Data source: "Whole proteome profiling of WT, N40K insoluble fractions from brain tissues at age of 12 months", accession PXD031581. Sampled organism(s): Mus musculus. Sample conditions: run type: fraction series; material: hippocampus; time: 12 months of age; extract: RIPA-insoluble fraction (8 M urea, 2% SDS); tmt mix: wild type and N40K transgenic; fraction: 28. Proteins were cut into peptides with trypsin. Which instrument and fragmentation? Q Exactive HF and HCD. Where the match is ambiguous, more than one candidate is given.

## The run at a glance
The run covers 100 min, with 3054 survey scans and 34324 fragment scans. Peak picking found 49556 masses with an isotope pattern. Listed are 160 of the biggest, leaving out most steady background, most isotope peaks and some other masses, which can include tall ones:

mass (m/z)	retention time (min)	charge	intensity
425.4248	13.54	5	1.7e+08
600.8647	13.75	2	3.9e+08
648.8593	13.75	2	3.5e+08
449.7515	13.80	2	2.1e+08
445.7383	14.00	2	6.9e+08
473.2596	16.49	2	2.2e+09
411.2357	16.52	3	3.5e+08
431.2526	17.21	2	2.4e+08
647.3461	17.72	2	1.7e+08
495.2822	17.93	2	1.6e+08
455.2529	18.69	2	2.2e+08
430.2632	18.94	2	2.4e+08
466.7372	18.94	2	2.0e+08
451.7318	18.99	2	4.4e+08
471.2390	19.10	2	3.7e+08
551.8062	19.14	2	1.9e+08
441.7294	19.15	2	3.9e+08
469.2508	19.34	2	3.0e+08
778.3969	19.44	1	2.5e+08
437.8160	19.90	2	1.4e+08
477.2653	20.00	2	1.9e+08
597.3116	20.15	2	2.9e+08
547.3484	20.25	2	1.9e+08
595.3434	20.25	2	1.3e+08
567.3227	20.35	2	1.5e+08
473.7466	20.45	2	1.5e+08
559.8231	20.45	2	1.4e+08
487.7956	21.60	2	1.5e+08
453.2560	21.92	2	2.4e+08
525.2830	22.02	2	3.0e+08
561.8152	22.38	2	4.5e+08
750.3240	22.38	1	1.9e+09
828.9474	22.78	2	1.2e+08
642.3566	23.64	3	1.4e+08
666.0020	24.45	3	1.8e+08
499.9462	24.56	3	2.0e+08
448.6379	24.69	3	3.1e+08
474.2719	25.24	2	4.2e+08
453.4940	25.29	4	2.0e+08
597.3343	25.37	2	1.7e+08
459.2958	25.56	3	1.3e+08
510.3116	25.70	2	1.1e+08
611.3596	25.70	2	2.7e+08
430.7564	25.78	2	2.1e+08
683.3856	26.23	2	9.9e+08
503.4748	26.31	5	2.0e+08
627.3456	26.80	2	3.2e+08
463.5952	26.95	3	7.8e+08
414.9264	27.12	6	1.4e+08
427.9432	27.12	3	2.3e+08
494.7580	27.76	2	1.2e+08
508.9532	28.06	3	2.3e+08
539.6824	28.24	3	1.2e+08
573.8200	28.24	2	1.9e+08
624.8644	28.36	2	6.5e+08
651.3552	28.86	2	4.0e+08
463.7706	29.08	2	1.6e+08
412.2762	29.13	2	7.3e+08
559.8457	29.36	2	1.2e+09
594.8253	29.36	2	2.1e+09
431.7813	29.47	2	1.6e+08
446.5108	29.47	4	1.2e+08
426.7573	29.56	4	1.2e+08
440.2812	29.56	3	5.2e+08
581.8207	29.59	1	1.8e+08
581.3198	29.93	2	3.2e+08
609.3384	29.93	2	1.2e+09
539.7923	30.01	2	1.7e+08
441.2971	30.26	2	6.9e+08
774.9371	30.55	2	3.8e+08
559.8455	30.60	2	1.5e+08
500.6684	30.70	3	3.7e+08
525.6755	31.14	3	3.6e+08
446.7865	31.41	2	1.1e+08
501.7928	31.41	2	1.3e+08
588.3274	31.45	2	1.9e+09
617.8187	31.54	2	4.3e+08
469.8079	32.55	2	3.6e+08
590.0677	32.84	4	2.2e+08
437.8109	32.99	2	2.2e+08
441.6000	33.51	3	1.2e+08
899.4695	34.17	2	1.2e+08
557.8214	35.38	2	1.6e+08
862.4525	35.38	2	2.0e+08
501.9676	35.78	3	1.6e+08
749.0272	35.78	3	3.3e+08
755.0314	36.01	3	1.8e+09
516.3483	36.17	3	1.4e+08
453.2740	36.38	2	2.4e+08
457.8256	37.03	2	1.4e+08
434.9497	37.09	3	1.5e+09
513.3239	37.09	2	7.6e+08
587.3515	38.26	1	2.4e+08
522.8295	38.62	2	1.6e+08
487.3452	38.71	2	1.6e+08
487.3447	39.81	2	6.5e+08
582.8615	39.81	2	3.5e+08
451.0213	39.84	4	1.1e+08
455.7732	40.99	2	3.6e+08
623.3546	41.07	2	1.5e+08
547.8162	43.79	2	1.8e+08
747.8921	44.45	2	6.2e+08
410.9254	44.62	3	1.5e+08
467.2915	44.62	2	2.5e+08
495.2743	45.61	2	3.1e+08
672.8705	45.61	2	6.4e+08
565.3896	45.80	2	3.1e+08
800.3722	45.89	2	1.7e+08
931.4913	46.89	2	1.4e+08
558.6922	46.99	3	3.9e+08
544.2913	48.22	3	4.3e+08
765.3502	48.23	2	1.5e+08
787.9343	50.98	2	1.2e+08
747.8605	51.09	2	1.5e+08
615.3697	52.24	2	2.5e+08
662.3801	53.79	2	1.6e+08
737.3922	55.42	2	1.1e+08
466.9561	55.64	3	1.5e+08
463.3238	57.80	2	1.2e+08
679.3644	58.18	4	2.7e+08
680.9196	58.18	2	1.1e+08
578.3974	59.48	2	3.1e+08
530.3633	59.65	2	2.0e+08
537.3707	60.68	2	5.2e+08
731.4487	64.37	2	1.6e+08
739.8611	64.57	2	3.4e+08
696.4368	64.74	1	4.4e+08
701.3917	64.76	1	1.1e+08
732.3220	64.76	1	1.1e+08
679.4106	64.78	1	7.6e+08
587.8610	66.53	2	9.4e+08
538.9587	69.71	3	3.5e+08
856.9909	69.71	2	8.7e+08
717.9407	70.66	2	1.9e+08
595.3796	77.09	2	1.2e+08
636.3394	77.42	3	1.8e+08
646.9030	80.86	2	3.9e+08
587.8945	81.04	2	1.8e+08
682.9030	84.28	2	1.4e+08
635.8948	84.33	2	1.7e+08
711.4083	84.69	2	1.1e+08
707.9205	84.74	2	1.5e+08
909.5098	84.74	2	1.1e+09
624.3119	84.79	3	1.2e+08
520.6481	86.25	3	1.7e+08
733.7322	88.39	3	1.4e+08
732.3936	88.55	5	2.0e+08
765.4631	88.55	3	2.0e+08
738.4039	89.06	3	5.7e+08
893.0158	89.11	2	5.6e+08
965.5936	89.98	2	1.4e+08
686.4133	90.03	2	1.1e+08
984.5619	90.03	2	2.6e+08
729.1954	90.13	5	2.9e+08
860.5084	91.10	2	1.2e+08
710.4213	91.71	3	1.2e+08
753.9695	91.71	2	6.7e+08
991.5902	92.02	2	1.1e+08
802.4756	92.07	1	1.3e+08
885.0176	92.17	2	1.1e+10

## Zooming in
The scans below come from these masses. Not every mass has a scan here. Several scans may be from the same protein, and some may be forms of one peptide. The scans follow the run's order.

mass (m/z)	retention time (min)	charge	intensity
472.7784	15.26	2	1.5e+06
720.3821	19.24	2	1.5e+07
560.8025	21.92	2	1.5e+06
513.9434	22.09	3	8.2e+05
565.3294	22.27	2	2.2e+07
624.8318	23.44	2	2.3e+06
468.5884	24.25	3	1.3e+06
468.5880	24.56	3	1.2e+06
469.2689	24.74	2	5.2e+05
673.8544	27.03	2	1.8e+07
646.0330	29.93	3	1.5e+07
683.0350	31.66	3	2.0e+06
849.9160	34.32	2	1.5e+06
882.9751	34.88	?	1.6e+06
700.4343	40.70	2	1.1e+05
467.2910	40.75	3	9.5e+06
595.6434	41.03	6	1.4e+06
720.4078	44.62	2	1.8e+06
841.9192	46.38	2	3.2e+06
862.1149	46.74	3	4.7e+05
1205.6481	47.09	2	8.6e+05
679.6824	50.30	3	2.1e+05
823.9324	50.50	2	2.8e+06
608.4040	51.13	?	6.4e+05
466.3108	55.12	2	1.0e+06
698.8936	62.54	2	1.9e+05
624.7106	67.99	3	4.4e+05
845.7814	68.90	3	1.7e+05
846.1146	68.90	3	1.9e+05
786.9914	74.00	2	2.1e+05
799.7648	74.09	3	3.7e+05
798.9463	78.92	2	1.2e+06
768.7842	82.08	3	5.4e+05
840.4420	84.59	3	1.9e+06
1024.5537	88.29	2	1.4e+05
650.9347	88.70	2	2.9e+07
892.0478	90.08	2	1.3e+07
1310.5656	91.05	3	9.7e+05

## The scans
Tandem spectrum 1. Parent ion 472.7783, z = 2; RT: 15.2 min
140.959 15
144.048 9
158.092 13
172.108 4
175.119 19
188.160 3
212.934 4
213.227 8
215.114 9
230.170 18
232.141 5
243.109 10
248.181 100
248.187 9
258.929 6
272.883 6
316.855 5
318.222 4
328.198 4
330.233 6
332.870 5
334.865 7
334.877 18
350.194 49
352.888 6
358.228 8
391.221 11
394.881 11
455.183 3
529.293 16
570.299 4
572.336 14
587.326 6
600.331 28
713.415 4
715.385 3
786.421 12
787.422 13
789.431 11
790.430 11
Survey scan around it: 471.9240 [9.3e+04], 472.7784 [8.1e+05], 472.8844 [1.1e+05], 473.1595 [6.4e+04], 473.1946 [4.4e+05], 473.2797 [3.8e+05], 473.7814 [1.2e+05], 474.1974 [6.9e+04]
Peptide call: [TMT6plex]-QNGAIGR (0.99)
Annotated peaks:
- 158.092: y1-NH3+
- 175.119: y1+
- 215.114: y2-NH3+
- 230.170: whole tag
- 232.141: y2+
- 243.109: internal NGA
- 328.198: y3-NH3+
- 330.233: a1+
- 358.228: b1+
- 529.293: b3+
- 570.299: y6-NH3+
- 572.336: a4+
- 587.326: y6+
- 600.331: b4+
- 713.415: b5+

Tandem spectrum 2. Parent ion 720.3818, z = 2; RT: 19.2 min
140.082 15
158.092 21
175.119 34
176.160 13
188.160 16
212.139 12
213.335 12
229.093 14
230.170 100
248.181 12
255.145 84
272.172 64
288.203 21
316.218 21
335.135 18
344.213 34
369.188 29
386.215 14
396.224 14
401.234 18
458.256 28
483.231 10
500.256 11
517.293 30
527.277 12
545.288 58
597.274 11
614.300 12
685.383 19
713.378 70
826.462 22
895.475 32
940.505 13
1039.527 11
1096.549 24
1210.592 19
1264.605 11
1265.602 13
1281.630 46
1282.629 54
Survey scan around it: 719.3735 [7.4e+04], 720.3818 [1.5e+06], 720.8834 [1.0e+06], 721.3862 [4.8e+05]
Peptide call: [TMT6plex]-NGGSPALNNNPR (0.99)
Annotated peaks:
- 158.092: y1-NH3+
- 175.119: y1+
- 229.093: internal NN
- 230.170: whole tag
- 255.145: y2-NH3+
- 272.172: y2+
- 316.218: a1+
- 344.213: b1+
- 369.188: y3-NH3+
- 386.215: y3+
- 396.224: internal PALN
- 401.234: b2+
- 458.256: b3+
- 483.231: y4-NH3+
- 500.256: y4+
- 517.293: a4+
- 527.277: b4-H2O+
- 545.288: b4+
- 597.274: y5-NH3+
- 614.300: y5+
- 685.383: a6+
- 713.378: b6+
- 826.462: b7+
- 895.475: y8+
- 940.505: b8+
- 1039.527: y10+
- 1096.549: y11+

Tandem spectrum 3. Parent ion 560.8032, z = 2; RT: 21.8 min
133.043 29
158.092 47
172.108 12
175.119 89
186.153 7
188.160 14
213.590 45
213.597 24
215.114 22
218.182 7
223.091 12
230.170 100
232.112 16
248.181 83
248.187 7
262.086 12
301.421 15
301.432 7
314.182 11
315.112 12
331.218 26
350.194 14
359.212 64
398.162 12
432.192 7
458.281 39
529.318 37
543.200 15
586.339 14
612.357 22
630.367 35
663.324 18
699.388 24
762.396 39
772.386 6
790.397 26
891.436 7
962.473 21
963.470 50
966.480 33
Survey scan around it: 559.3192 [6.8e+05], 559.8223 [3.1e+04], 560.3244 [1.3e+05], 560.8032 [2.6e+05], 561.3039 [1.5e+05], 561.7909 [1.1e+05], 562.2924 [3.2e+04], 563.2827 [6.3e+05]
Peptide call: [TMT6plex]-EVATC[Carbamidomethyl]VGR (0.99)
Annotated peaks:
- 133.043: Imm-C(cam)
- 158.092: y1-NH3+
- 175.119: y1+
- 215.114: y2-NH3+
- 230.170: whole tag
- 262.086: internal TC[Carbamidomethyl]
- 314.182: y3-NH3+
- 331.218: a1+
- 359.212: b1+
- 432.192: internal VATC[Carbamidomethyl]
- 458.281: b2+
- 529.318: b3+
- 612.357: b4-H2O+
- 630.367: b4+
- 663.324: y6+
- 762.396: y7+
- 772.386: b5-H2O+
- 790.397: b5+

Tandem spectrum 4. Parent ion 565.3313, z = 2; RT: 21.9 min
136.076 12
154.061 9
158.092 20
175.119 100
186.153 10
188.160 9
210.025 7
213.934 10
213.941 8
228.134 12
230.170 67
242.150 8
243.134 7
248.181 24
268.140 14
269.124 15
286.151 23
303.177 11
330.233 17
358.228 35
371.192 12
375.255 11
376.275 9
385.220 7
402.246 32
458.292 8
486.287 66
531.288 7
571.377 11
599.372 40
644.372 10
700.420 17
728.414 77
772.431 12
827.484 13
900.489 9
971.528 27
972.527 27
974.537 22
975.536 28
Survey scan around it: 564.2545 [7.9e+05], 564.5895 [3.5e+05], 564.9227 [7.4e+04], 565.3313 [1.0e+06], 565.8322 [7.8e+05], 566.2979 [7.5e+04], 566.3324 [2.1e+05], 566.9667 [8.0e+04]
Peptide call: [TMT6plex]-QQLEVQR (0.99)
Annotated peaks:
- 158.092: y1-NH3+
- 175.119: y1+
- 228.134: internal VQ
- 230.170: whole tag
- 242.150: internal QL
- 243.134: internal LE
- 286.151: y2-NH3+
- 303.177: y2+
- 330.233: a1+
- 358.228: b1+
- 371.192: internal QLE
- 385.220: y3-NH3+
- 402.246: y3+
- 458.292: a2+
- 486.287: b2+
- 531.288: y4+
- 571.377: a3+
- 599.372: b3+
- 644.372: y5+
- 700.420: a4+
- 728.414: b4+
- 772.431: y6+
- 827.484: b5+

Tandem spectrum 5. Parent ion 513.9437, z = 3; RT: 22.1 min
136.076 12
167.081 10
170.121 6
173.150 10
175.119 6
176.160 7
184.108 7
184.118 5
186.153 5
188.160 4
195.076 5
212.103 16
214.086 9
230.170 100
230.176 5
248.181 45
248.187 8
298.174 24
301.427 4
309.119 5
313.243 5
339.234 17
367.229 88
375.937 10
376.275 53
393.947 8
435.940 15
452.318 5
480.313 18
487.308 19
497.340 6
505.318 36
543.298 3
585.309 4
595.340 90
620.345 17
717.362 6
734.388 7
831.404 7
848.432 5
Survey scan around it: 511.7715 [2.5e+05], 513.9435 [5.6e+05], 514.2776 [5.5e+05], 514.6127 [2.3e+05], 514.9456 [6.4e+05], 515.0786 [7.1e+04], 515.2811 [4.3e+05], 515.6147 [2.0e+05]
Peptide call: [TMT6plex]-HLDPNNDEK[TMT6plex] (0.99)
Annotated peaks:
- 184.108: internal PN-CO
- 184.118: b1++
- 212.103: internal PN
- 230.170: whole tag
- 298.174: b3++
- 339.234: a1+
- 367.229: b1+
- 376.275: y1+
- 452.318: a2+
- 480.313: b2+
- 487.308: y2-H2O+
- 505.318: y2+
- 595.340: b3+
- 620.345: y3+
- 717.362: y4-NH3+
- 734.388: y4+
- 831.404: y5-NH3+
- 848.432: y5+

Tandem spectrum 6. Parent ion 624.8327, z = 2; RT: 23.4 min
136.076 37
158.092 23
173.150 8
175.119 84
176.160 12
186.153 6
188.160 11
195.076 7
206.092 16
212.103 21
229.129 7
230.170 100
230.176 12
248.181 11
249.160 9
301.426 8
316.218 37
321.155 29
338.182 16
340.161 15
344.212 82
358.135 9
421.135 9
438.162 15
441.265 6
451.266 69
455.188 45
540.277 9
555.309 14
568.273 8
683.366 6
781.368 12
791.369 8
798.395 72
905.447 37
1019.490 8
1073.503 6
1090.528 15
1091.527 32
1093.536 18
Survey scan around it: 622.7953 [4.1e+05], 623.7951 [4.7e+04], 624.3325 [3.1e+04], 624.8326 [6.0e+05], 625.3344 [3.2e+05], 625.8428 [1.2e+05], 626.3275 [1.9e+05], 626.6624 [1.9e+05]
Peptide call: [TMT6plex]-NPNQDIYR (0.99)
Annotated peaks:
- 136.076: Imm-Y
- 158.092: y1-NH3+
- 175.119: y1+
- 212.103: internal PN
- 230.170: whole tag
- 316.218: a1+
- 321.155: y2-NH3+
- 338.182: y2+
- 340.161: internal PNQ
- 344.212: b1+
- 358.135: internal NQD
- 441.265: b2+
- 451.266: y3+
- 455.188: internal PNQD
- 555.309: b3+
- 568.273: internal PNQDI
- 683.366: b4+
- 781.368: b5-NH3+
- 791.369: y6-NH3+
- 798.395: b5+
- 905.447: y7+

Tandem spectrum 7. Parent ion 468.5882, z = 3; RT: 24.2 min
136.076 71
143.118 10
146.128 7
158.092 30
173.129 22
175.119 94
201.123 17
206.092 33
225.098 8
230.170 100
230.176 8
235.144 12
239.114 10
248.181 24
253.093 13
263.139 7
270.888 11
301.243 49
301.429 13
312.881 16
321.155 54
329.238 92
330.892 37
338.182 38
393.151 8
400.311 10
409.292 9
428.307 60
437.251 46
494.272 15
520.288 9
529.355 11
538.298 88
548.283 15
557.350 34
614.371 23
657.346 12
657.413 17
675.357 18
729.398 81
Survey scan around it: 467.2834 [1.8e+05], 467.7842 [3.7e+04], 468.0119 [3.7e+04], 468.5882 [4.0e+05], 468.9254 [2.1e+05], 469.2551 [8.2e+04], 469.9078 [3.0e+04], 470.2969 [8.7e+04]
Peptide call: [TMT6plex]-VVEGN[Deamidated]HTVYR (0.99)
Annotated peaks:
- 136.076: Imm-Y
- 158.092: y1-NH3+
- 173.129: internal TV-CO
- 175.119: y1+
- 201.123: internal TV
- 225.098: internal N[Deamidated]H-CO
- 230.170: whole tag
- 235.144: internal VY-CO
- 239.114: internal HT
- 253.093: internal N[Deamidated]H
- 263.139: internal VY
- 301.243: a1+
- 321.155: y2-NH3+
- 329.238: b1+
- 338.182: y2+
- 400.311: a2+
- 428.307: b2+
- 437.251: y3+
- 520.288: y4-H2O+
- 529.355: a3+
- 538.298: y4+
- 557.350: b3+
- 614.371: b4+
- 657.346: y5-H2O+
- 675.357: y5+
- 729.398: b5+

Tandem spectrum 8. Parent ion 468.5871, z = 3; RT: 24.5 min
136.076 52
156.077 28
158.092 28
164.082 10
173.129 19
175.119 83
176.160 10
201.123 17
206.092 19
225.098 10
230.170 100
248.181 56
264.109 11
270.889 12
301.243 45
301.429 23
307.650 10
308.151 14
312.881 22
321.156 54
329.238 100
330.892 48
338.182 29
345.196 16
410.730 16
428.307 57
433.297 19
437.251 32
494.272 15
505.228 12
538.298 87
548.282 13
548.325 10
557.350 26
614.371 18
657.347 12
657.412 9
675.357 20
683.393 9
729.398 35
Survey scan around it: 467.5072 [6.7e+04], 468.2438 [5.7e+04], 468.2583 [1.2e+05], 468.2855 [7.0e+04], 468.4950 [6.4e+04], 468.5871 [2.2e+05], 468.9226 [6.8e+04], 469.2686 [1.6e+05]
Same precursor as scan 7 and at about the same time. Recurring here: that scan's b3+, b4+, b5+, y1+, y2+, y3+, y4+ and y5+.
Peptide call: [TMT6plex]-VVEGN[Deamidated]HTVYR (0.99)
Annotated peaks:
- 136.076: Imm-Y
- 158.092: y1-NH3+
- 173.129: internal TV-CO
- 175.119: y1+
- 201.123: internal TV
- 230.170: whole tag
- 301.243: a1+
- 321.156: y2-NH3+
- 329.238: b1+
- 338.182: y2+
- 428.307: b2+
- 437.251: y3+
- 538.298: y4+
- 557.350: b3+
- 614.371: b4+
- 657.347: y5-H2O+
- 675.357: y5+
- 729.398: b5+

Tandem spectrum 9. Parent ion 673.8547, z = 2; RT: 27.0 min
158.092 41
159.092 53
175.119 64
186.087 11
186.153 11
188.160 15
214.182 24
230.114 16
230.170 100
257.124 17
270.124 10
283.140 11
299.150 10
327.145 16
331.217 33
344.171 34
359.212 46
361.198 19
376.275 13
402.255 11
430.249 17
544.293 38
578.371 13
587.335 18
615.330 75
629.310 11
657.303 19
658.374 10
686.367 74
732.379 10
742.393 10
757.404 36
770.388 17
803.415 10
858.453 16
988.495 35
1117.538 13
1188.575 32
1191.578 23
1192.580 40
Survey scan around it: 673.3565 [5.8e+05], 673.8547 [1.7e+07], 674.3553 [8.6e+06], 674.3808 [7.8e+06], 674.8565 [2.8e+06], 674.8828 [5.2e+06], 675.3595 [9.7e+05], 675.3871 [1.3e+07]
Peptide call: [TMT6plex]-EANAAATQWR (0.99)
Annotated peaks:
- 158.092: y1-NH3+
- 159.092: Imm-W
- 175.119: y1+
- 186.087: internal AN
- 230.114: internal TQ
- 230.170: whole tag
- 257.124: internal ANA
- 331.217: a1+
- 344.171: y2-NH3+
- 359.212: b1+
- 361.198: y2+
- 402.255: a2+
- 430.249: b2+
- 544.293: b3+
- 587.335: a4+
- 615.330: b4+
- 658.374: a5+
- 686.367: b5+
- 732.379: y6+
- 757.404: b6+
- 803.415: y7+
- 858.453: b7+
- 988.495: y9+

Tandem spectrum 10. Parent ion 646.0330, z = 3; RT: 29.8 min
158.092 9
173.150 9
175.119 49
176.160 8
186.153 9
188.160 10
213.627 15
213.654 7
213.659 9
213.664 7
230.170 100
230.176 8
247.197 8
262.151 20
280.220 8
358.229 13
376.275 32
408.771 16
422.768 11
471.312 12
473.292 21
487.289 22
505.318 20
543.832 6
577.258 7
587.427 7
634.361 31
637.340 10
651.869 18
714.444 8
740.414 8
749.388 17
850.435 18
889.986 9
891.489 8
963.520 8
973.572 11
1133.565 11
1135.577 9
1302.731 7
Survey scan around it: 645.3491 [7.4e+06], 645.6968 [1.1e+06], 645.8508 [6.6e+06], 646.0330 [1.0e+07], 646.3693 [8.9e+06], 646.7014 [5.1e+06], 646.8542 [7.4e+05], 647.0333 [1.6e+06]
Peptide call: [TMT6plex]-K[TMT6plex]QEELTDEEK[TMT6plex] (0.99)
Annotated peaks:
- 230.170: whole tag
- 376.275: y1+
- 422.768: b3++
- 487.289: b4++
- 505.318: y2+
- 543.832: b5++
- 587.427: b1+
- 634.361: y3+
- 651.869: b7++
- 749.388: y4+
- 850.435: y5+
- 963.520: y6+
- 973.572: b4+
- 1302.731: b7+

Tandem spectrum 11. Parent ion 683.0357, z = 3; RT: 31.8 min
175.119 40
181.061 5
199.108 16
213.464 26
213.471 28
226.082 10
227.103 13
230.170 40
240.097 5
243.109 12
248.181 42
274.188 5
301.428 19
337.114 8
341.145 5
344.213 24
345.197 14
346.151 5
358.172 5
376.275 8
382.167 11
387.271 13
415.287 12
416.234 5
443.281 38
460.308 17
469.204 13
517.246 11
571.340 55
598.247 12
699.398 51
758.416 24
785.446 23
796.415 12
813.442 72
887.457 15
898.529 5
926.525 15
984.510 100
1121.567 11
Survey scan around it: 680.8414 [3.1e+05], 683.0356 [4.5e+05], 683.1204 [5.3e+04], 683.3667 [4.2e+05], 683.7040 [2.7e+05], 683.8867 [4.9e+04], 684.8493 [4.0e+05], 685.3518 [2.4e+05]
Peptide call: [TMT6plex]-NVQQNIHPENQELVR (0.99)
Annotated peaks:
- 175.119: y1+
- 199.108: internal PE-CO
- 227.103: internal PE
- 230.170: whole tag
- 243.109: internal QN
- 274.188: y2+
- 341.145: internal PEN
- 344.213: b1+
- 387.271: y3+
- 415.287: a2+
- 443.281: b2+
- 469.204: internal PENQ
- 571.340: b3+
- 598.247: internal PENQE
- 699.398: b4+
- 758.416: y6+
- 785.446: a5+
- 796.415: b5-NH3+
- 813.442: b5+
- 887.457: y7+
- 898.529: a6+
- 926.525: b6+
- 984.510: y8+
- 1121.567: y9+

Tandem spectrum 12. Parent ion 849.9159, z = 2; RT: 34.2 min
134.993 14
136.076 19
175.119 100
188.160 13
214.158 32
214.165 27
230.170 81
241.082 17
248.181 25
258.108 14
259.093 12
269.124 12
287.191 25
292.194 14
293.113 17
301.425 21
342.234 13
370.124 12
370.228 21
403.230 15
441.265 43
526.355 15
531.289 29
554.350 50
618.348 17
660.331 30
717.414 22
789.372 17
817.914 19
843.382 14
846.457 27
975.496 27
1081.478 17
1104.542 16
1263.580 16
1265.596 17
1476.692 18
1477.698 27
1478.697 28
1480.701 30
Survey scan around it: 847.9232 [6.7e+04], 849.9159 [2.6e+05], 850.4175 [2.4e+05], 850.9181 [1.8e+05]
Peptide call: [TMT6plex]-GM[Oxidation]ALYEEEQVER (0.99)
Annotated peaks:
- 136.076: Imm-Y
- 175.119: y1+
- 230.170: whole tag
- 287.191: b1+
- 370.228: b2-CH4SO+
- 403.230: y3+
- 441.265: b3-CH4SO+
- 531.289: y4+
- 554.350: b4-CH4SO+
- 618.348: b4+
- 660.331: y5+
- 717.414: b5-CH4SO+
- 789.372: y6+
- 817.914: parent-CH4SO++
- 846.457: b6-CH4SO+
- 975.496: b7-CH4SO+
- 1081.478: y8+
- 1104.542: b8-CH4SO+
- 1265.596: y10+

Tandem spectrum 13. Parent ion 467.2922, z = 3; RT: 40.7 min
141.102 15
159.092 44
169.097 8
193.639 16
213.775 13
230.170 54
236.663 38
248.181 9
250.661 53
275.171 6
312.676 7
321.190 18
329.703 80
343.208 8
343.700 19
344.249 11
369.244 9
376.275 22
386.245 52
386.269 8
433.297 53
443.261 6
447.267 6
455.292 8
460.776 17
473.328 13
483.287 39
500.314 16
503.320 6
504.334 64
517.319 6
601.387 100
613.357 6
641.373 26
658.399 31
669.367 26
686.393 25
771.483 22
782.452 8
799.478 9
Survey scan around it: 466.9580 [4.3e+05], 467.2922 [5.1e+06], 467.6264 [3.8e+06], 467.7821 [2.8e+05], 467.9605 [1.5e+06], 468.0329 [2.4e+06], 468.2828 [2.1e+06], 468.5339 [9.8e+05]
Peptide call: [TMT6plex]-RNWIPAGK[TMT6plex] (0.99)
Annotated peaks:
- 141.102: internal PA-CO
- 159.092: Imm-W
- 169.097: internal PA
- 193.639: b1++
- 230.170: whole tag
- 250.661: b2++
- 343.700: b3++
- 376.275: y1+
- 386.269: b1+
- 433.297: y2+
- 483.287: b2-NH3+
- 500.314: b2+
- 504.334: y3+
- 601.387: y4+
- 658.399: a3+
- 669.367: b3-NH3+
- 686.393: b3+
- 771.483: a4+
- 782.452: b4-NH3+
- 799.478: b4+

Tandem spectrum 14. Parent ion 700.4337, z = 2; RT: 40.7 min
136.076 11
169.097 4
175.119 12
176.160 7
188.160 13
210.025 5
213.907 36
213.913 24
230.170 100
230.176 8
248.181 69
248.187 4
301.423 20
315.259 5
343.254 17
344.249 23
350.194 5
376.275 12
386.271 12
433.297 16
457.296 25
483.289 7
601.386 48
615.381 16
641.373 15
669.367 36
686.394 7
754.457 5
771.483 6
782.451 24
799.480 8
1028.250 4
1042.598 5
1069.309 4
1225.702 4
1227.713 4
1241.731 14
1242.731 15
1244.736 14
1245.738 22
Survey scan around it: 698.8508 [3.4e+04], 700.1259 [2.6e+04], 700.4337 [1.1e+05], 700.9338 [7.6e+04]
Same neutral mass as scan 13, in a different charge state and at about the same time. The peaks in common include scan 13's b1+, b3+, b4+, y1+, y2+ and y4+.
Peptide call: [TMT6plex]-RNWIPAGK[TMT6plex] (0.98)
Annotated peaks:
- 230.170: whole tag
- 376.275: y1+
- 386.271: b1+
- 433.297: y2+
- 483.289: b2-NH3+
- 601.386: y4+
- 669.367: b3-NH3+
- 686.394: b3+
- 771.483: a4+
- 782.451: b4-NH3+
- 799.480: b4+

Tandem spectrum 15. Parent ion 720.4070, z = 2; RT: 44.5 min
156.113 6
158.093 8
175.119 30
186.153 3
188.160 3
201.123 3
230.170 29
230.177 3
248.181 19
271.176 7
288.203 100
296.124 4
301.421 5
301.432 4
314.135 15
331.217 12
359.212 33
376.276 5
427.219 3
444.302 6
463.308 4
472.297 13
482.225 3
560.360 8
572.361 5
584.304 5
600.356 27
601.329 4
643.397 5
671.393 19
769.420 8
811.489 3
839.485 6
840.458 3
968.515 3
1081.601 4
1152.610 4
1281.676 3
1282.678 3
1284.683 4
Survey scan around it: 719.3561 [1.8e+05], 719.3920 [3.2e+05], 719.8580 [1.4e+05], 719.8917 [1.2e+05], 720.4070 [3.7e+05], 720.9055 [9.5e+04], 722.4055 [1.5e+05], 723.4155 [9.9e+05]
Peptide call: [TMT6plex]-EIQAPAPTDIR (0.99)
Annotated peaks:
- 158.093: y1-NH3+
- 175.119: y1+
- 230.170: whole tag
- 271.176: y2-NH3+
- 288.203: y2+
- 296.124: internal PTD-H2O
- 314.135: internal PTD
- 331.217: a1+
- 359.212: b1+
- 427.219: internal PTDI
- 444.302: a2+
- 472.297: b2+
- 482.225: internal PAPTD
- 572.361: a3+
- 584.304: y5-NH3+
- 600.356: b3+
- 601.329: y5+
- 643.397: a4+
- 671.393: b4+
- 769.420: y7+
- 811.489: a6+
- 839.485: b6+
- 840.458: y8+
- 968.515: y9+
- 1081.601: y10+
- 1152.610: b9+

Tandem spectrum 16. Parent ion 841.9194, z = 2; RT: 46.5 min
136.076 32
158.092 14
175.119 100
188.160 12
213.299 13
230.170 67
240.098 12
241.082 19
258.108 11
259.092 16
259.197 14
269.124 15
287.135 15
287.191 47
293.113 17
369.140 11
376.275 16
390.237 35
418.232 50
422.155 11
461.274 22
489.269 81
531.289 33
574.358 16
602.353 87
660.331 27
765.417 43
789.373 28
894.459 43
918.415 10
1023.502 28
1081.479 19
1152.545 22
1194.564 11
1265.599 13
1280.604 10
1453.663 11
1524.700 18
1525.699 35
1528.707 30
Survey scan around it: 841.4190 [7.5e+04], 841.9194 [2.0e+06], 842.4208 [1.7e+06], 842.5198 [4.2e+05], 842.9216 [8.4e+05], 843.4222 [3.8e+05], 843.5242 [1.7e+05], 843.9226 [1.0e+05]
Relative to scan 12, the neutral mass is about 15.99 Da lighter. Recurring here: scan 12's b1+, y1+, y4+, y5+, y6+, y8+ and y10+. Shifted by that mass: that scan's b4+ to 602.353.
Peptide call: [TMT6plex]-GMALYEEEQVER (0.99)
Annotated peaks:
- 136.076: Imm-Y
- 158.092: y1-NH3+
- 175.119: y1+
- 230.170: whole tag
- 240.098: internal EQ-H2O
- 241.082: internal EE-H2O
- 258.108: internal EQ
- 259.092: internal EE
- 259.197: a1+
- 287.135: y2-NH3+
- 287.191: b1+
- 293.113: internal YE
- 390.237: a2+
- 418.232: b2+
- 422.155: internal YEE
- 461.274: a3+
- 489.269: b3+
- 531.289: y4+
- 574.358: a4+
- 602.353: b4+
- 660.331: y5+
- 765.417: b5+
- 789.373: y6+
- 894.459: b6+
- 918.415: y7+
- 1023.502: b7+
- 1081.479: y8+
- 1152.545: b8+
- 1194.564: y9+
- 1265.599: y10+
- 1280.604: b9+

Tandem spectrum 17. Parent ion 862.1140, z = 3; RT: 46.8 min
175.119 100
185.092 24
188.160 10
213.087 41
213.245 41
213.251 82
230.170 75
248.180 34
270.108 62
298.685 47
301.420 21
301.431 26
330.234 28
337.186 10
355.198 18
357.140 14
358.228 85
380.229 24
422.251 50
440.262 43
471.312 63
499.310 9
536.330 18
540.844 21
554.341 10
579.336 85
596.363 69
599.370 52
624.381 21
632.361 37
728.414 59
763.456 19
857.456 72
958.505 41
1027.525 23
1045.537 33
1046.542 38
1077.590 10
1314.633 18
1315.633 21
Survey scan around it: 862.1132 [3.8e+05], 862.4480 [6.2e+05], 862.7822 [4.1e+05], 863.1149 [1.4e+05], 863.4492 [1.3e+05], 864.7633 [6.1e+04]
Peptide call: [TMT6plex]-QLQEETSPDGIM[Oxidation]TEALPPARR (0.99)
Annotated peaks:
- 175.119: y1+
- 185.092: internal SP
- 213.087: internal PD
- 230.170: whole tag
- 270.108: internal PDG
- 298.685: y5++
- 330.234: a1+
- 357.140: internal SPDG
- 358.228: b1+
- 422.251: internal PPAR
- 471.312: b2+
- 499.310: y4+
- 579.336: y5-NH3+
- 596.363: y5+
- 599.370: b3+
- 728.414: b4+
- 763.456: y7-NH3+
- 857.456: b5+
- 958.505: b6+
- 1027.525: b7-H2O+
- 1045.537: b7+
- 1046.542: b7+ isotope
- 1314.633: b10+
- 1315.633: b10+ isotope

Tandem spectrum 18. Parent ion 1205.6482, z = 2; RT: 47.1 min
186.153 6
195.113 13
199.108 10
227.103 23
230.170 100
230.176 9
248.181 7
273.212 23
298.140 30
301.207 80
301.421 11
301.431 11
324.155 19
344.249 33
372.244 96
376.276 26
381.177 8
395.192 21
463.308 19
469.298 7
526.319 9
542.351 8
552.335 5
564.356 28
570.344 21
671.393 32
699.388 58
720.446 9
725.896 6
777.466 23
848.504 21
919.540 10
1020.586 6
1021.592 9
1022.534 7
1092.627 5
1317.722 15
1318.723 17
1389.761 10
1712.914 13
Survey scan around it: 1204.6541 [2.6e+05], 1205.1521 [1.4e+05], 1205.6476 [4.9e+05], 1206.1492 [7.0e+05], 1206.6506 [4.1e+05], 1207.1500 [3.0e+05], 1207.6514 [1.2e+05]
Peptide call: [TMT6plex]-AAPTEPPEAPEATAAGGVTSK[TMT6plex] (0.99)
Annotated peaks:
- 195.113: internal PP
- 199.108: internal PT
- 227.103: internal EP
- 230.170: whole tag
- 273.212: a1+
- 298.140: internal PEA
- 301.207: b1+
- 324.155: internal EPP
- 344.249: a2+
- 372.244: b2+
- 376.276: y1+
- 395.192: internal PPEA
- 463.308: y2+
- 469.298: b3+
- 542.351: a4+
- 552.335: b4-H2O+
- 564.356: y3+
- 570.344: b4+
- 671.393: a5+
- 699.388: b5+
- 720.446: y5+
- 777.466: y6+
- 848.504: y7+
- 919.540: y8+
- 1020.586: y9+
- 1022.534: b8+
- 1317.722: y12+
- 1318.723: y12+ isotope

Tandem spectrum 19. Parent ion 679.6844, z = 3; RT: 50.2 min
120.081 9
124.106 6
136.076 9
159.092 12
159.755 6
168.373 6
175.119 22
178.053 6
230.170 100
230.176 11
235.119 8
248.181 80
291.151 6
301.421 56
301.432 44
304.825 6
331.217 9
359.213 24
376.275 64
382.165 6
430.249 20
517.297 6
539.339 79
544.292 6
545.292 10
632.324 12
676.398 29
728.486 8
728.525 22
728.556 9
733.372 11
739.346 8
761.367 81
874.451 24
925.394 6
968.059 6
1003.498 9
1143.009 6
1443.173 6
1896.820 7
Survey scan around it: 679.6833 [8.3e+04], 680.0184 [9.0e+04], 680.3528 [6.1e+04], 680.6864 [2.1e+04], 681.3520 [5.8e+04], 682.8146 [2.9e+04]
Peptide call: [TMT6plex]-EWSEIETQEHYK[TMT6plex] (0.99)
Annotated peaks:
- 136.076: Imm-Y
- 159.092: Imm-W
- 230.170: whole tag
- 331.217: a1+
- 359.213: b1+
- 376.275: y1+
- 517.297: a2+
- 539.339: y2+
- 545.292: b2+
- 632.324: b3+
- 676.398: y3+
- 733.372: a4+
- 761.367: b4+
- 874.451: b5+
- 1003.498: b6+

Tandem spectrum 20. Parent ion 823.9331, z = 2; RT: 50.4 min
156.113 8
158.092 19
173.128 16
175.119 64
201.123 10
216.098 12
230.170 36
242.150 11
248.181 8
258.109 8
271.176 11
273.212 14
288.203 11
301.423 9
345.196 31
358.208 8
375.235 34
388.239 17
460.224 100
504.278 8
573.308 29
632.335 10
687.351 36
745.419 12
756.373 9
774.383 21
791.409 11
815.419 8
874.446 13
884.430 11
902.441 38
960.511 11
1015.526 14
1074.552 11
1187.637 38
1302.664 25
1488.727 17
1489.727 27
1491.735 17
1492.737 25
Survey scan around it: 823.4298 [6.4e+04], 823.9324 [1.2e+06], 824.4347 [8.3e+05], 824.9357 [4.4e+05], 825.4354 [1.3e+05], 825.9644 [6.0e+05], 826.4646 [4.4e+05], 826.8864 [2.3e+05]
Peptide call: [TMT6plex]-DDLNSQLQESLR (0.99)
Annotated peaks:
- 158.092: y1-NH3+
- 173.128: internal SL-CO
- 175.119: y1+
- 201.123: internal SL
- 216.098: internal SQ
- 230.170: whole tag
- 242.150: internal QL
- 258.109: internal QE
- 271.176: y2-NH3+
- 288.203: y2+
- 345.196: b1+
- 358.208: y3-NH3+
- 375.235: y3+
- 460.224: b2+
- 504.278: y4+
- 573.308: b3+
- 632.335: y5+
- 687.351: b4+
- 745.419: y6+
- 756.373: b5-H2O+
- 774.383: b5+
- 815.419: parent-NH3++
- 874.446: a6+
- 884.430: b6-H2O+
- 902.441: b6+
- 960.511: y8+
- 1015.526: b7+
- 1074.552: y9+
- 1187.637: y10+
- 1302.664: y11+

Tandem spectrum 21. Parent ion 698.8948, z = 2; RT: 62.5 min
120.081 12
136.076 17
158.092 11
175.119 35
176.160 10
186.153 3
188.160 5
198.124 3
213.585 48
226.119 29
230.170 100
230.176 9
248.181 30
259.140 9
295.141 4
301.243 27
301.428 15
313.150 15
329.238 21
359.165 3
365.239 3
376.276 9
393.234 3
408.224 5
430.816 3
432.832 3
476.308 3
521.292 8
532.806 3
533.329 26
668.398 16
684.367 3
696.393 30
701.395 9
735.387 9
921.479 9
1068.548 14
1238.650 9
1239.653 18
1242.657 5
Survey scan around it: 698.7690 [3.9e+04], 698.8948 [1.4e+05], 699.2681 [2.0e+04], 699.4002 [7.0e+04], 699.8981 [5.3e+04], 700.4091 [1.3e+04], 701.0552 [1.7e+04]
Peptide call: [TMT6plex]-VFGYPQSLTR (0.90)
Annotated peaks:
- 120.081: Imm-F
- 136.076: Imm-Y
- 158.092: y1-NH3+
- 175.119: y1+
- 230.170: whole tag
- 259.140: y2-NH3+
- 295.141: internal PQS-H2O
- 301.243: a1+
- 313.150: internal PQS
- 329.238: b1+
- 476.308: b2+
- 533.329: b3+
- 668.398: a4+
- 684.367: y6-NH3+
- 696.393: b4+
- 701.395: y6+
- 921.479: y8+
- 1068.548: y9+

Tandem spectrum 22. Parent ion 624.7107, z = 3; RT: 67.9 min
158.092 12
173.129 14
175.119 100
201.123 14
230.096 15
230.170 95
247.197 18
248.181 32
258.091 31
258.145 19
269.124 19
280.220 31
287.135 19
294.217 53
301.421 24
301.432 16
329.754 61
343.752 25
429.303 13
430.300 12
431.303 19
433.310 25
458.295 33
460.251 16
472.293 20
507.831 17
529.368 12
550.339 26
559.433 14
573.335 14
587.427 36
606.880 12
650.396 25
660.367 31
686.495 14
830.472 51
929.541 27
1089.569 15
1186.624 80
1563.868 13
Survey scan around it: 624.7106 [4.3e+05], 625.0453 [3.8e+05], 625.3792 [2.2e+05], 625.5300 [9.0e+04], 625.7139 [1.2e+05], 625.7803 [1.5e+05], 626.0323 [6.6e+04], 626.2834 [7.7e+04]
Peptide call: [TMT6plex]-K[TMT6plex]VPC[Carbamidomethyl]VGLSIGVER (0.99)
Annotated peaks:
- 158.092: y1-NH3+
- 173.129: internal LS-CO
- 175.119: y1+
- 201.123: internal LS
- 230.096: internal PC[Carbamidomethyl]-CO
- 230.170: whole tag
- 258.091: internal PC[Carbamidomethyl]
- 258.145: internal GLS
- 287.135: y2-NH3+
- 294.217: b1++
- 343.752: b2++
- 460.251: y4+
- 472.293: b4++
- 550.339: b6++
- 559.433: a1+
- 573.335: y5+
- 587.427: b1+
- 606.880: b7++
- 650.396: b8++
- 660.367: y6+
- 686.495: b2+
- 830.472: y8+
- 929.541: y9+
- 1089.569: y10+
- 1186.624: y11+

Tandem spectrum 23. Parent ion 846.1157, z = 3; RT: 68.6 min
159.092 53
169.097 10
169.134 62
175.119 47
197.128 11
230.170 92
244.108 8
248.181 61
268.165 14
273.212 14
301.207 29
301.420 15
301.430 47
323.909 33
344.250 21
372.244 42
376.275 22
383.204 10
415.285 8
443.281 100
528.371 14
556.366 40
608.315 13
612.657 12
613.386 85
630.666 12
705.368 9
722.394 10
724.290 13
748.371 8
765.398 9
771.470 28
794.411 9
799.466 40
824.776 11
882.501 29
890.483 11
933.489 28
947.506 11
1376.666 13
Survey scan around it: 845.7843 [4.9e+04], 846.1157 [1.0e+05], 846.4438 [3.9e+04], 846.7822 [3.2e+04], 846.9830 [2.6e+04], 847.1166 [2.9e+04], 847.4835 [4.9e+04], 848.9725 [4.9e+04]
Peptide call: [TMT6plex]-AAAIGWM[Oxidation]PVASGPMPAPPRQER selected as M+1 (0.55) or [TMT6plex]-AAAIGWMP[Oxidation]VASGPMPAPPRQER selected as M+1 (0.20) or [TMT6plex]-AAAIGWMPVASGPM[Oxidation]PAPPRQER selected as M+1 (0.10)
These differ only in where the modification sits.
Annotated peaks for the first candidate:
- 159.092: Imm-W
- 169.097: internal PA
- 169.134: internal PV-CO
- 175.119: y1+
- 197.128: internal PV
- 230.170: whole tag
- 244.108: internal GW
- 268.165: internal PVA
- 273.212: a1+
- 301.207: b1+
- 344.250: a2+
- 372.244: b2+
- 383.204: y6-NH3++
- 415.285: a3+
- 443.281: b3+
- 528.371: a4+
- 556.366: b4+
- 608.315: internal PPRQE
- 613.386: b5+
- 765.398: y6-NH3+
- 771.470: a6+
- 799.466: b6+
- 882.501: b7-CH4SO+
- 933.489: y8-NH3+
- 1376.666: y13-NH3+

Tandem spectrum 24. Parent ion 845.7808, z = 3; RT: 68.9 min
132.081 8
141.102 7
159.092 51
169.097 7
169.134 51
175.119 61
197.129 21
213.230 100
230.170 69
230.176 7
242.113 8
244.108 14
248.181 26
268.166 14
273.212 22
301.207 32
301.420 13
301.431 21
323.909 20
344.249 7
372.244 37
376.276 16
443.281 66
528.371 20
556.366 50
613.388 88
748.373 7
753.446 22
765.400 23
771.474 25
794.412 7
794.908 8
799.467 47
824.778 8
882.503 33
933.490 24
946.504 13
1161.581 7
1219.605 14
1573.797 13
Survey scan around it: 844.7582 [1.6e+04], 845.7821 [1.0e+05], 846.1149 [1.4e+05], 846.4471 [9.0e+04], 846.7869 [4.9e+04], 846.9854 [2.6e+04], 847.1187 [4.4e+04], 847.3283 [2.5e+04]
Peptide call: [TMT6plex]-AAAIGWM[Oxidation]PVASGPMPAPPRQER (0.90)
Annotated peaks:
- 141.102: internal PA-CO
- 159.092: Imm-W
- 169.097: internal PA
- 169.134: internal PV-CO
- 175.119: y1+
- 197.129: internal PV
- 230.170: whole tag
- 242.113: internal SGP
- 244.108: internal GW
- 268.166: internal PVA
- 273.212: a1+
- 301.207: b1+
- 344.249: a2+
- 372.244: b2+
- 443.281: b3+
- 528.371: a4+
- 556.366: b4+
- 613.388: b5+
- 765.400: y6-NH3+
- 771.474: a6+
- 799.467: b6+
- 882.503: b7-CH4SO+
- 933.490: y8-NH3+
- 946.504: b7+
- 1161.581: y10-NH3+

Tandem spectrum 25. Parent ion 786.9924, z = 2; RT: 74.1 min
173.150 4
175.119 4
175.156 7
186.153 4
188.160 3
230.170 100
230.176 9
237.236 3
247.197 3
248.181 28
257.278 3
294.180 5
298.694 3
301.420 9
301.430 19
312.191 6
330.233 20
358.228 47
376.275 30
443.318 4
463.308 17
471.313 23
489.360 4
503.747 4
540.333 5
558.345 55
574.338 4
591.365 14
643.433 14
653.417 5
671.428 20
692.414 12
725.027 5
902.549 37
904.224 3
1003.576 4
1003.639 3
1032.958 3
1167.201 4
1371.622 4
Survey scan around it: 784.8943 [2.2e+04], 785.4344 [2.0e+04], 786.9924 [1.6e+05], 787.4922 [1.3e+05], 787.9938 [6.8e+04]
Peptide call: [TMT6plex]-QLSLPLTQSK[TMT6plex] (0.99)
Annotated peaks:
- 230.170: whole tag
- 294.180: internal PLT-H2O
- 312.191: internal PLT
- 330.233: a1+
- 358.228: b1+
- 376.275: y1+
- 443.318: a2+
- 463.308: y2+
- 471.313: b2+
- 540.333: b3-H2O+
- 558.345: b3+
- 574.338: y3-NH3+
- 591.365: y3+
- 643.433: a4+
- 653.417: b4-H2O+
- 671.428: b4+
- 692.414: y4+
- 902.549: y6+

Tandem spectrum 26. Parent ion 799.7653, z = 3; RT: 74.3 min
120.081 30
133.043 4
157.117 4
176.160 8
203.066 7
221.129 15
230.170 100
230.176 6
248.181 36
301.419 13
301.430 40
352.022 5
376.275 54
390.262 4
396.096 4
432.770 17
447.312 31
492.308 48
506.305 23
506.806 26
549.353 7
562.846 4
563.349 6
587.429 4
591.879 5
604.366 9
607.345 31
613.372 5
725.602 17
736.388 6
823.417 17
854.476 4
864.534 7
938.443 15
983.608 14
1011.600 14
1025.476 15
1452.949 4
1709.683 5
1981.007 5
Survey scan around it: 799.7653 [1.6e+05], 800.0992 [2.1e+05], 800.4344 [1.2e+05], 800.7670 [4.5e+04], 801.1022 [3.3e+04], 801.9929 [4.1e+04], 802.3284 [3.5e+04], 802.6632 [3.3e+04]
Peptide call: [TMT6plex]-K[TMT6plex]GYGFITFSDSEC[Carbamidomethyl]AK[TMT6plex] (0.99)
Annotated peaks:
- 120.081: Imm-F
- 133.043: Imm-C(cam)
- 203.066: internal SD
- 230.170: whole tag
- 376.275: y1+
- 432.770: b4++
- 447.312: y2+
- 506.305: b5++
- 506.806: b5++ isotope
- 562.846: b6++
- 563.349: b6++ isotope
- 587.429: b1+
- 604.366: b7-H2O++
- 607.345: y3+
- 613.372: b7++
- 736.388: y4+
- 823.417: y5+
- 864.534: b4+
- 938.443: y6+
- 983.608: a5+
- 1011.600: b5+
- 1025.476: y7+

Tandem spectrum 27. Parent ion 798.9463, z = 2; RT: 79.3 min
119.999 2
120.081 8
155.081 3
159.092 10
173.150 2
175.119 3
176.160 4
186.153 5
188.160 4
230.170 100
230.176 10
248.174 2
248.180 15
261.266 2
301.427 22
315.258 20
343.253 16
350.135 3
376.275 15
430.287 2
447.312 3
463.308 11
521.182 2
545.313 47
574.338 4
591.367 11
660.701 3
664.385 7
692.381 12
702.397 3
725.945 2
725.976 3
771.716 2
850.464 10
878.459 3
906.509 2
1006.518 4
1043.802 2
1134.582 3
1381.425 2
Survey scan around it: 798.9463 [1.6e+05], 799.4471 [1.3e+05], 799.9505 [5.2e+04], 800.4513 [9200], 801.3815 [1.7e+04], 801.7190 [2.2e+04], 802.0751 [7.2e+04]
Peptide call: [TMT6plex]-LSDFWQQSK[TMT6plex] (0.99)
Annotated peaks:
- 120.081: Imm-F
- 159.092: Imm-W
- 230.170: whole tag
- 315.258: a1+
- 343.253: b1+
- 350.135: internal SDF
- 376.275: y1+
- 430.287: b2+
- 463.308: y2+
- 545.313: b3+
- 574.338: y3-NH3+
- 591.367: y3+
- 664.385: a4+
- 692.381: b4+
- 702.397: y4-NH3+
- 850.464: a5+
- 878.459: b5+
- 1006.518: b6+
- 1134.582: b7+

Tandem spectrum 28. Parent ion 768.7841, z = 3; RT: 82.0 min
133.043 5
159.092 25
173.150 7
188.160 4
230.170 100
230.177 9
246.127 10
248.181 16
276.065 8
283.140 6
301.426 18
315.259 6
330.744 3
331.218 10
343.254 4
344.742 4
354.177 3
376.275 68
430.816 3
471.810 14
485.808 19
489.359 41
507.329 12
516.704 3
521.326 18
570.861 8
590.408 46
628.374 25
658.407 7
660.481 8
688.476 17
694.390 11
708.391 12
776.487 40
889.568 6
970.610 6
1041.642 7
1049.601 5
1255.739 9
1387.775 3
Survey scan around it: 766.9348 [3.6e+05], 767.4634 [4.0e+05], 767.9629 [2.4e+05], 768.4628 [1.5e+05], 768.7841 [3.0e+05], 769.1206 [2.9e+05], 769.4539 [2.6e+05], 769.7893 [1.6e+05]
Peptide call: [TMT6plex]-TK[TMT6plex]PGQAVDC[Carbamidomethyl]IWTIK[TMT6plex] (0.99)
Annotated peaks:
- 133.043: Imm-C(cam)
- 159.092: Imm-W
- 230.170: whole tag
- 276.065: internal DC[Carbamidomethyl]
- 283.140: internal PGQ
- 331.218: b1+
- 344.742: b2++
- 354.177: internal PGQA
- 376.275: y1+
- 485.808: b5++
- 489.359: y2+
- 521.326: b6++
- 570.861: b7++
- 590.408: y3+
- 628.374: b8++
- 660.481: a2+
- 688.476: b2+
- 708.391: b9++
- 776.487: y4+
- 889.568: y5+
- 970.610: b5+
- 1041.642: b6+
- 1049.601: y6+
- 1255.739: b8+

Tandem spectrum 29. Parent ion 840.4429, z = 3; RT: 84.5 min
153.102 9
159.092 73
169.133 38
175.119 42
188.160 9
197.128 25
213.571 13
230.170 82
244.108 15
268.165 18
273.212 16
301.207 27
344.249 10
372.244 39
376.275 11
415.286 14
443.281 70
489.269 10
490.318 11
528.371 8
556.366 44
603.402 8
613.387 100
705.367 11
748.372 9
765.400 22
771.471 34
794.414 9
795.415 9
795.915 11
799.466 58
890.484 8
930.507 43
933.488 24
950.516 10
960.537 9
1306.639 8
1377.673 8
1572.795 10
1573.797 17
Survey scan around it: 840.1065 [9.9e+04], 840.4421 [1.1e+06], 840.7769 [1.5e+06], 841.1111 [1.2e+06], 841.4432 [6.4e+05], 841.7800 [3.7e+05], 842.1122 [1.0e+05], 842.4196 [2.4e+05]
Against scan 24, the neutral mass is about 16.01 Da lighter. Recurring here: that scan's b1+, b2+, b3+, b4+, b5+, b6+ and y1+. Moved by the same mass: that scan's b7+ to 930.507.
Peptide call: [TMT6plex]-AAAIGWMPVASGPMPAPPRQER (0.90)
Annotated peaks:
- 159.092: Imm-W
- 169.133: internal PV-CO
- 175.119: y1+
- 197.128: internal PV
- 230.170: whole tag
- 244.108: internal GW
- 268.165: internal PVA
- 273.212: a1+
- 301.207: b1+
- 344.249: a2+
- 372.244: b2+
- 415.286: a3+
- 443.281: b3+
- 528.371: a4+
- 556.366: b4+
- 613.387: b5+
- 765.400: y6-NH3+
- 771.471: a6+
- 795.415: y15++
- 795.915: y15++ isotope
- 799.466: b6+
- 930.507: b7+
- 933.488: y8-NH3+
- 950.516: y8+
- 1572.795: y15-NH3+
- 1573.797: y15-NH3+ isotope

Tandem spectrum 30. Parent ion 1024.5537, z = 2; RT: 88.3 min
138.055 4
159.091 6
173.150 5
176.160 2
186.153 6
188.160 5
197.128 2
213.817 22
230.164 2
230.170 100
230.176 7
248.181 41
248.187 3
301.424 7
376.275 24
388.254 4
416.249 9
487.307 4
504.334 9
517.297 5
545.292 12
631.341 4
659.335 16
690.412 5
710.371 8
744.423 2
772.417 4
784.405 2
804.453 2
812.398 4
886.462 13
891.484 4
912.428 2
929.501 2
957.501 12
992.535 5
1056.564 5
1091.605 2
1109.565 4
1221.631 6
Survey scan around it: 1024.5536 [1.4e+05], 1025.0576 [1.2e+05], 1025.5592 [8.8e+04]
Peptide call: [TMT6plex]-WENLNAVTSNWQK[TMT6plex] (0.99)
Annotated peaks:
- 159.091: Imm-W
- 230.170: whole tag
- 376.275: y1+
- 388.254: a1+
- 416.249: b1+
- 487.307: y2-NH3+
- 504.334: y2+
- 517.297: a2+
- 545.292: b2+
- 631.341: a3+
- 659.335: b3+
- 690.412: y3+
- 744.423: a4+
- 772.417: b4+
- 804.453: y4+
- 886.462: b5+
- 891.484: y5+
- 929.501: a6+
- 957.501: b6+
- 992.535: y6+
- 1056.564: b7+
- 1091.605: y7+

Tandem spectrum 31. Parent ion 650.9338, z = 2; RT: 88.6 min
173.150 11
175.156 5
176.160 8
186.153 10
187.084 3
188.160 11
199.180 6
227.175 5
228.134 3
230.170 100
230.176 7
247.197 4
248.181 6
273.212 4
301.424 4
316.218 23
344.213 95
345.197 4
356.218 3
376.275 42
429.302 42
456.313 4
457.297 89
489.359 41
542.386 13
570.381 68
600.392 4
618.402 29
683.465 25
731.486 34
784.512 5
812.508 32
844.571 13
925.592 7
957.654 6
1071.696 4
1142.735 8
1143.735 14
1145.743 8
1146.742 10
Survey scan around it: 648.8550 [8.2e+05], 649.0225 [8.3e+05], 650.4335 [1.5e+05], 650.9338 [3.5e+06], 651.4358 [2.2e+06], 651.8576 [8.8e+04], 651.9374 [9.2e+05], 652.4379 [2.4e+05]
Peptide call: [TMT6plex]-NLILELK[TMT6plex] (0.90)
Annotated peaks:
- 199.180: internal LI-CO
- 227.175: internal LI
- 230.170: whole tag
- 316.218: a1+
- 344.213: b1+
- 356.218: internal ILE
- 376.275: y1+
- 429.302: a2+
- 457.297: b2+
- 489.359: y2+
- 542.386: a3+
- 570.381: b3+
- 600.392: y3-H2O+
- 618.402: y3+
- 683.465: b4+
- 731.486: y4+
- 784.512: a5+
- 812.508: b5+
- 844.571: y5+
- 925.592: b6+
- 957.654: y6+

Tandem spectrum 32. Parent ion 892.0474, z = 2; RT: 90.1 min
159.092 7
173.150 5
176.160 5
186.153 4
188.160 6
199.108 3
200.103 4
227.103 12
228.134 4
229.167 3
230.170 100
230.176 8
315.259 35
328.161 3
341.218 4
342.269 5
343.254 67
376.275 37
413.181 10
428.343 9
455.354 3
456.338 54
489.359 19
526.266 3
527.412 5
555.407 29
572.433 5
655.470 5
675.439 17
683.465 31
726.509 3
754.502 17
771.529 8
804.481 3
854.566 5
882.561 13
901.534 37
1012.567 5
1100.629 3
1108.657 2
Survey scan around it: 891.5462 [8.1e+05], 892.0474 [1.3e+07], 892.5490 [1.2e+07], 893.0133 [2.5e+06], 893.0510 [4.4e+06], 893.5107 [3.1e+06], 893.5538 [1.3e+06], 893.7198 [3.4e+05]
Peptide call: [TMT6plex]-IIVQAQPEWLK[TMT6plex] (0.99)
Annotated peaks:
- 159.092: Imm-W
- 199.108: internal PE-CO
- 200.103: internal QA
- 227.103: internal PE
- 228.134: internal VQ
- 230.170: whole tag
- 315.259: a1+
- 328.161: internal QAQ
- 341.218: internal IVQ
- 343.254: b1+
- 376.275: y1+
- 413.181: internal PEW
- 428.343: a2+
- 456.338: b2+
- 489.359: y2+
- 526.266: internal PEWL
- 527.412: a3+
- 555.407: b3+
- 655.470: a4+
- 675.439: y3+
- 683.465: b4+
- 726.509: a5+
- 754.502: b5+
- 804.481: y4+
- 854.566: a6+
- 882.561: b6+
- 901.534: y5+
- 1012.567: y6-NH3+
- 1100.629: y7+
- 1108.657: b8+

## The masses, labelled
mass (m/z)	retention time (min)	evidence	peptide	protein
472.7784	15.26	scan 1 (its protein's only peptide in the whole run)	[TMT6plex]-QNGAIGR	Dhx15 (rests on one peptide)
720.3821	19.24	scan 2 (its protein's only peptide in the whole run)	[TMT6plex]-NGGSPALNNNPR	Plpp3 (rests on one peptide)
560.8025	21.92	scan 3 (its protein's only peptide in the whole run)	[TMT6plex]-EVATC[Carbamidomethyl]VGR	Mcam (rests on one peptide)
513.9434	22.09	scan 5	[TMT6plex]-HLDPNNDEK[TMT6plex]	Utrn
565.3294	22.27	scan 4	[TMT6plex]-QQLEVQR	Homer3
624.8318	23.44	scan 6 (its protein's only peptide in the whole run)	[TMT6plex]-NPNQDIYR	Ppil4 (rests on one peptide)
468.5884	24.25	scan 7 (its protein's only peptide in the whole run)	[TMT6plex]-VVEGN[Deamidated]HTVYR	Cyth1 (rests on one peptide)
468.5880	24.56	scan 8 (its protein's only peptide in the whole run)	[TMT6plex]-VVEGN[Deamidated]HTVYR	Cyth1 (rests on one peptide)
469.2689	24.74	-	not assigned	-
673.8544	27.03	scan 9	[TMT6plex]-EANAAATQWR	Homer3
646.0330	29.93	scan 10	[TMT6plex]-K[TMT6plex]QEELTDEEK[TMT6plex]	Rph3a
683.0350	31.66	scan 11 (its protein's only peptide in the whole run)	[TMT6plex]-NVQQNIHPENQELVR	Rnf170 (rests on one peptide)
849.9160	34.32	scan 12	[TMT6plex]-GM[Oxidation]ALYEEEQVER	Rph3a
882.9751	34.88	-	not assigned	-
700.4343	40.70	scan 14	[TMT6plex]-RNWIPAGK[TMT6plex]	Homer3
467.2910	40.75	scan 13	[TMT6plex]-RNWIPAGK[TMT6plex]	Homer3
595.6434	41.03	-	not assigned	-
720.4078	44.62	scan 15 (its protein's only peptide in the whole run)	[TMT6plex]-EIQAPAPTDIR	Rrp9 (rests on one peptide)
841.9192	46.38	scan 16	[TMT6plex]-GMALYEEEQVER	Rph3a
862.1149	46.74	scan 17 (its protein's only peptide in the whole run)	[TMT6plex]-QLQEETSPDGIM[Oxidation]TEALPPARR	Ndufb9 (rests on one peptide)
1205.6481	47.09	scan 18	[TMT6plex]-AAPTEPPEAPEATAAGGVTSK[TMT6plex]	Tkfc
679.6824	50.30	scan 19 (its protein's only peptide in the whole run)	[TMT6plex]-EWSEIETQEHYK[TMT6plex]	Mfsd8 (rests on one peptide)
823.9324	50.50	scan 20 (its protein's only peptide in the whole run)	[TMT6plex]-DDLNSQLQESLR	Gripap1 (rests on one peptide)
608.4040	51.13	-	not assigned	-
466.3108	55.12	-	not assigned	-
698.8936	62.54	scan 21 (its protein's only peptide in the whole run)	[TMT6plex]-VFGYPQSLTR	Znf865 (rests on one peptide)
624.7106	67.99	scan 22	[TMT6plex]-K[TMT6plex]VPC[Carbamidomethyl]VGLSIGVER	Hars1
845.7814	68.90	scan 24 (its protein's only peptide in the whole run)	[TMT6plex]-AAAIGWM[Oxidation]PVASGPMPAPPRQER	Kcnd2 (rests on one peptide)
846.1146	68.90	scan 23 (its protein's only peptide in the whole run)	[TMT6plex]-AAAIGWM[Oxidation]PVASGPMPAPPRQER selected as M+1 (site uncertain)	Kcnd2 (rests on one peptide)
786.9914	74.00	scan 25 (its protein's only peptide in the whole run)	[TMT6plex]-QLSLPLTQSK[TMT6plex]	Mtmr12 (rests on one peptide)
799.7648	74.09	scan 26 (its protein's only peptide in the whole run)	[TMT6plex]-K[TMT6plex]GYGFITFSDSEC[Carbamidomethyl]AK[TMT6plex]	Rbm39 (rests on one peptide)
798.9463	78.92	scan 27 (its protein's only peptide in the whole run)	[TMT6plex]-LSDFWQQSK[TMT6plex]	Ubash3b (rests on one peptide)
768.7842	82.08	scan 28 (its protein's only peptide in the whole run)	[TMT6plex]-TK[TMT6plex]PGQAVDC[Carbamidomethyl]IWTIK[TMT6plex]	Neto2 (rests on one peptide)
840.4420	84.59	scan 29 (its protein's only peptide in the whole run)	[TMT6plex]-AAAIGWMPVASGPMPAPPRQER	Kcnd2 (rests on one peptide)
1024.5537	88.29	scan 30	[TMT6plex]-WENLNAVTSNWQK[TMT6plex]	Utrn
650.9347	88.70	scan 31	[TMT6plex]-NLILELK[TMT6plex]	-
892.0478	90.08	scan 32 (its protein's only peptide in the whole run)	[TMT6plex]-IIVQAQPEWLK[TMT6plex]	Cntn2 (rests on one peptide)
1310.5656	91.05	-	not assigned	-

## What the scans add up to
- Scans 4, 9, 13 and 14: 3 peptides of Homer protein homolog 3 (Homer3, Q99JP6). These scans cover residues 25-32 and 205-221 of its 356 residues.
- Scans 5 and 30: 2 peptides of Utrophin (Utrn, E9Q6R7). These scans cover residues 1793-1801 and 2670-2682 of its 3430 residues.
- Scans 10, 12 and 16: 2 peptides of Rabphilin-3A (Rph3a, P47708). These scans cover residues 42-51 and 520-531 of its 681 residues.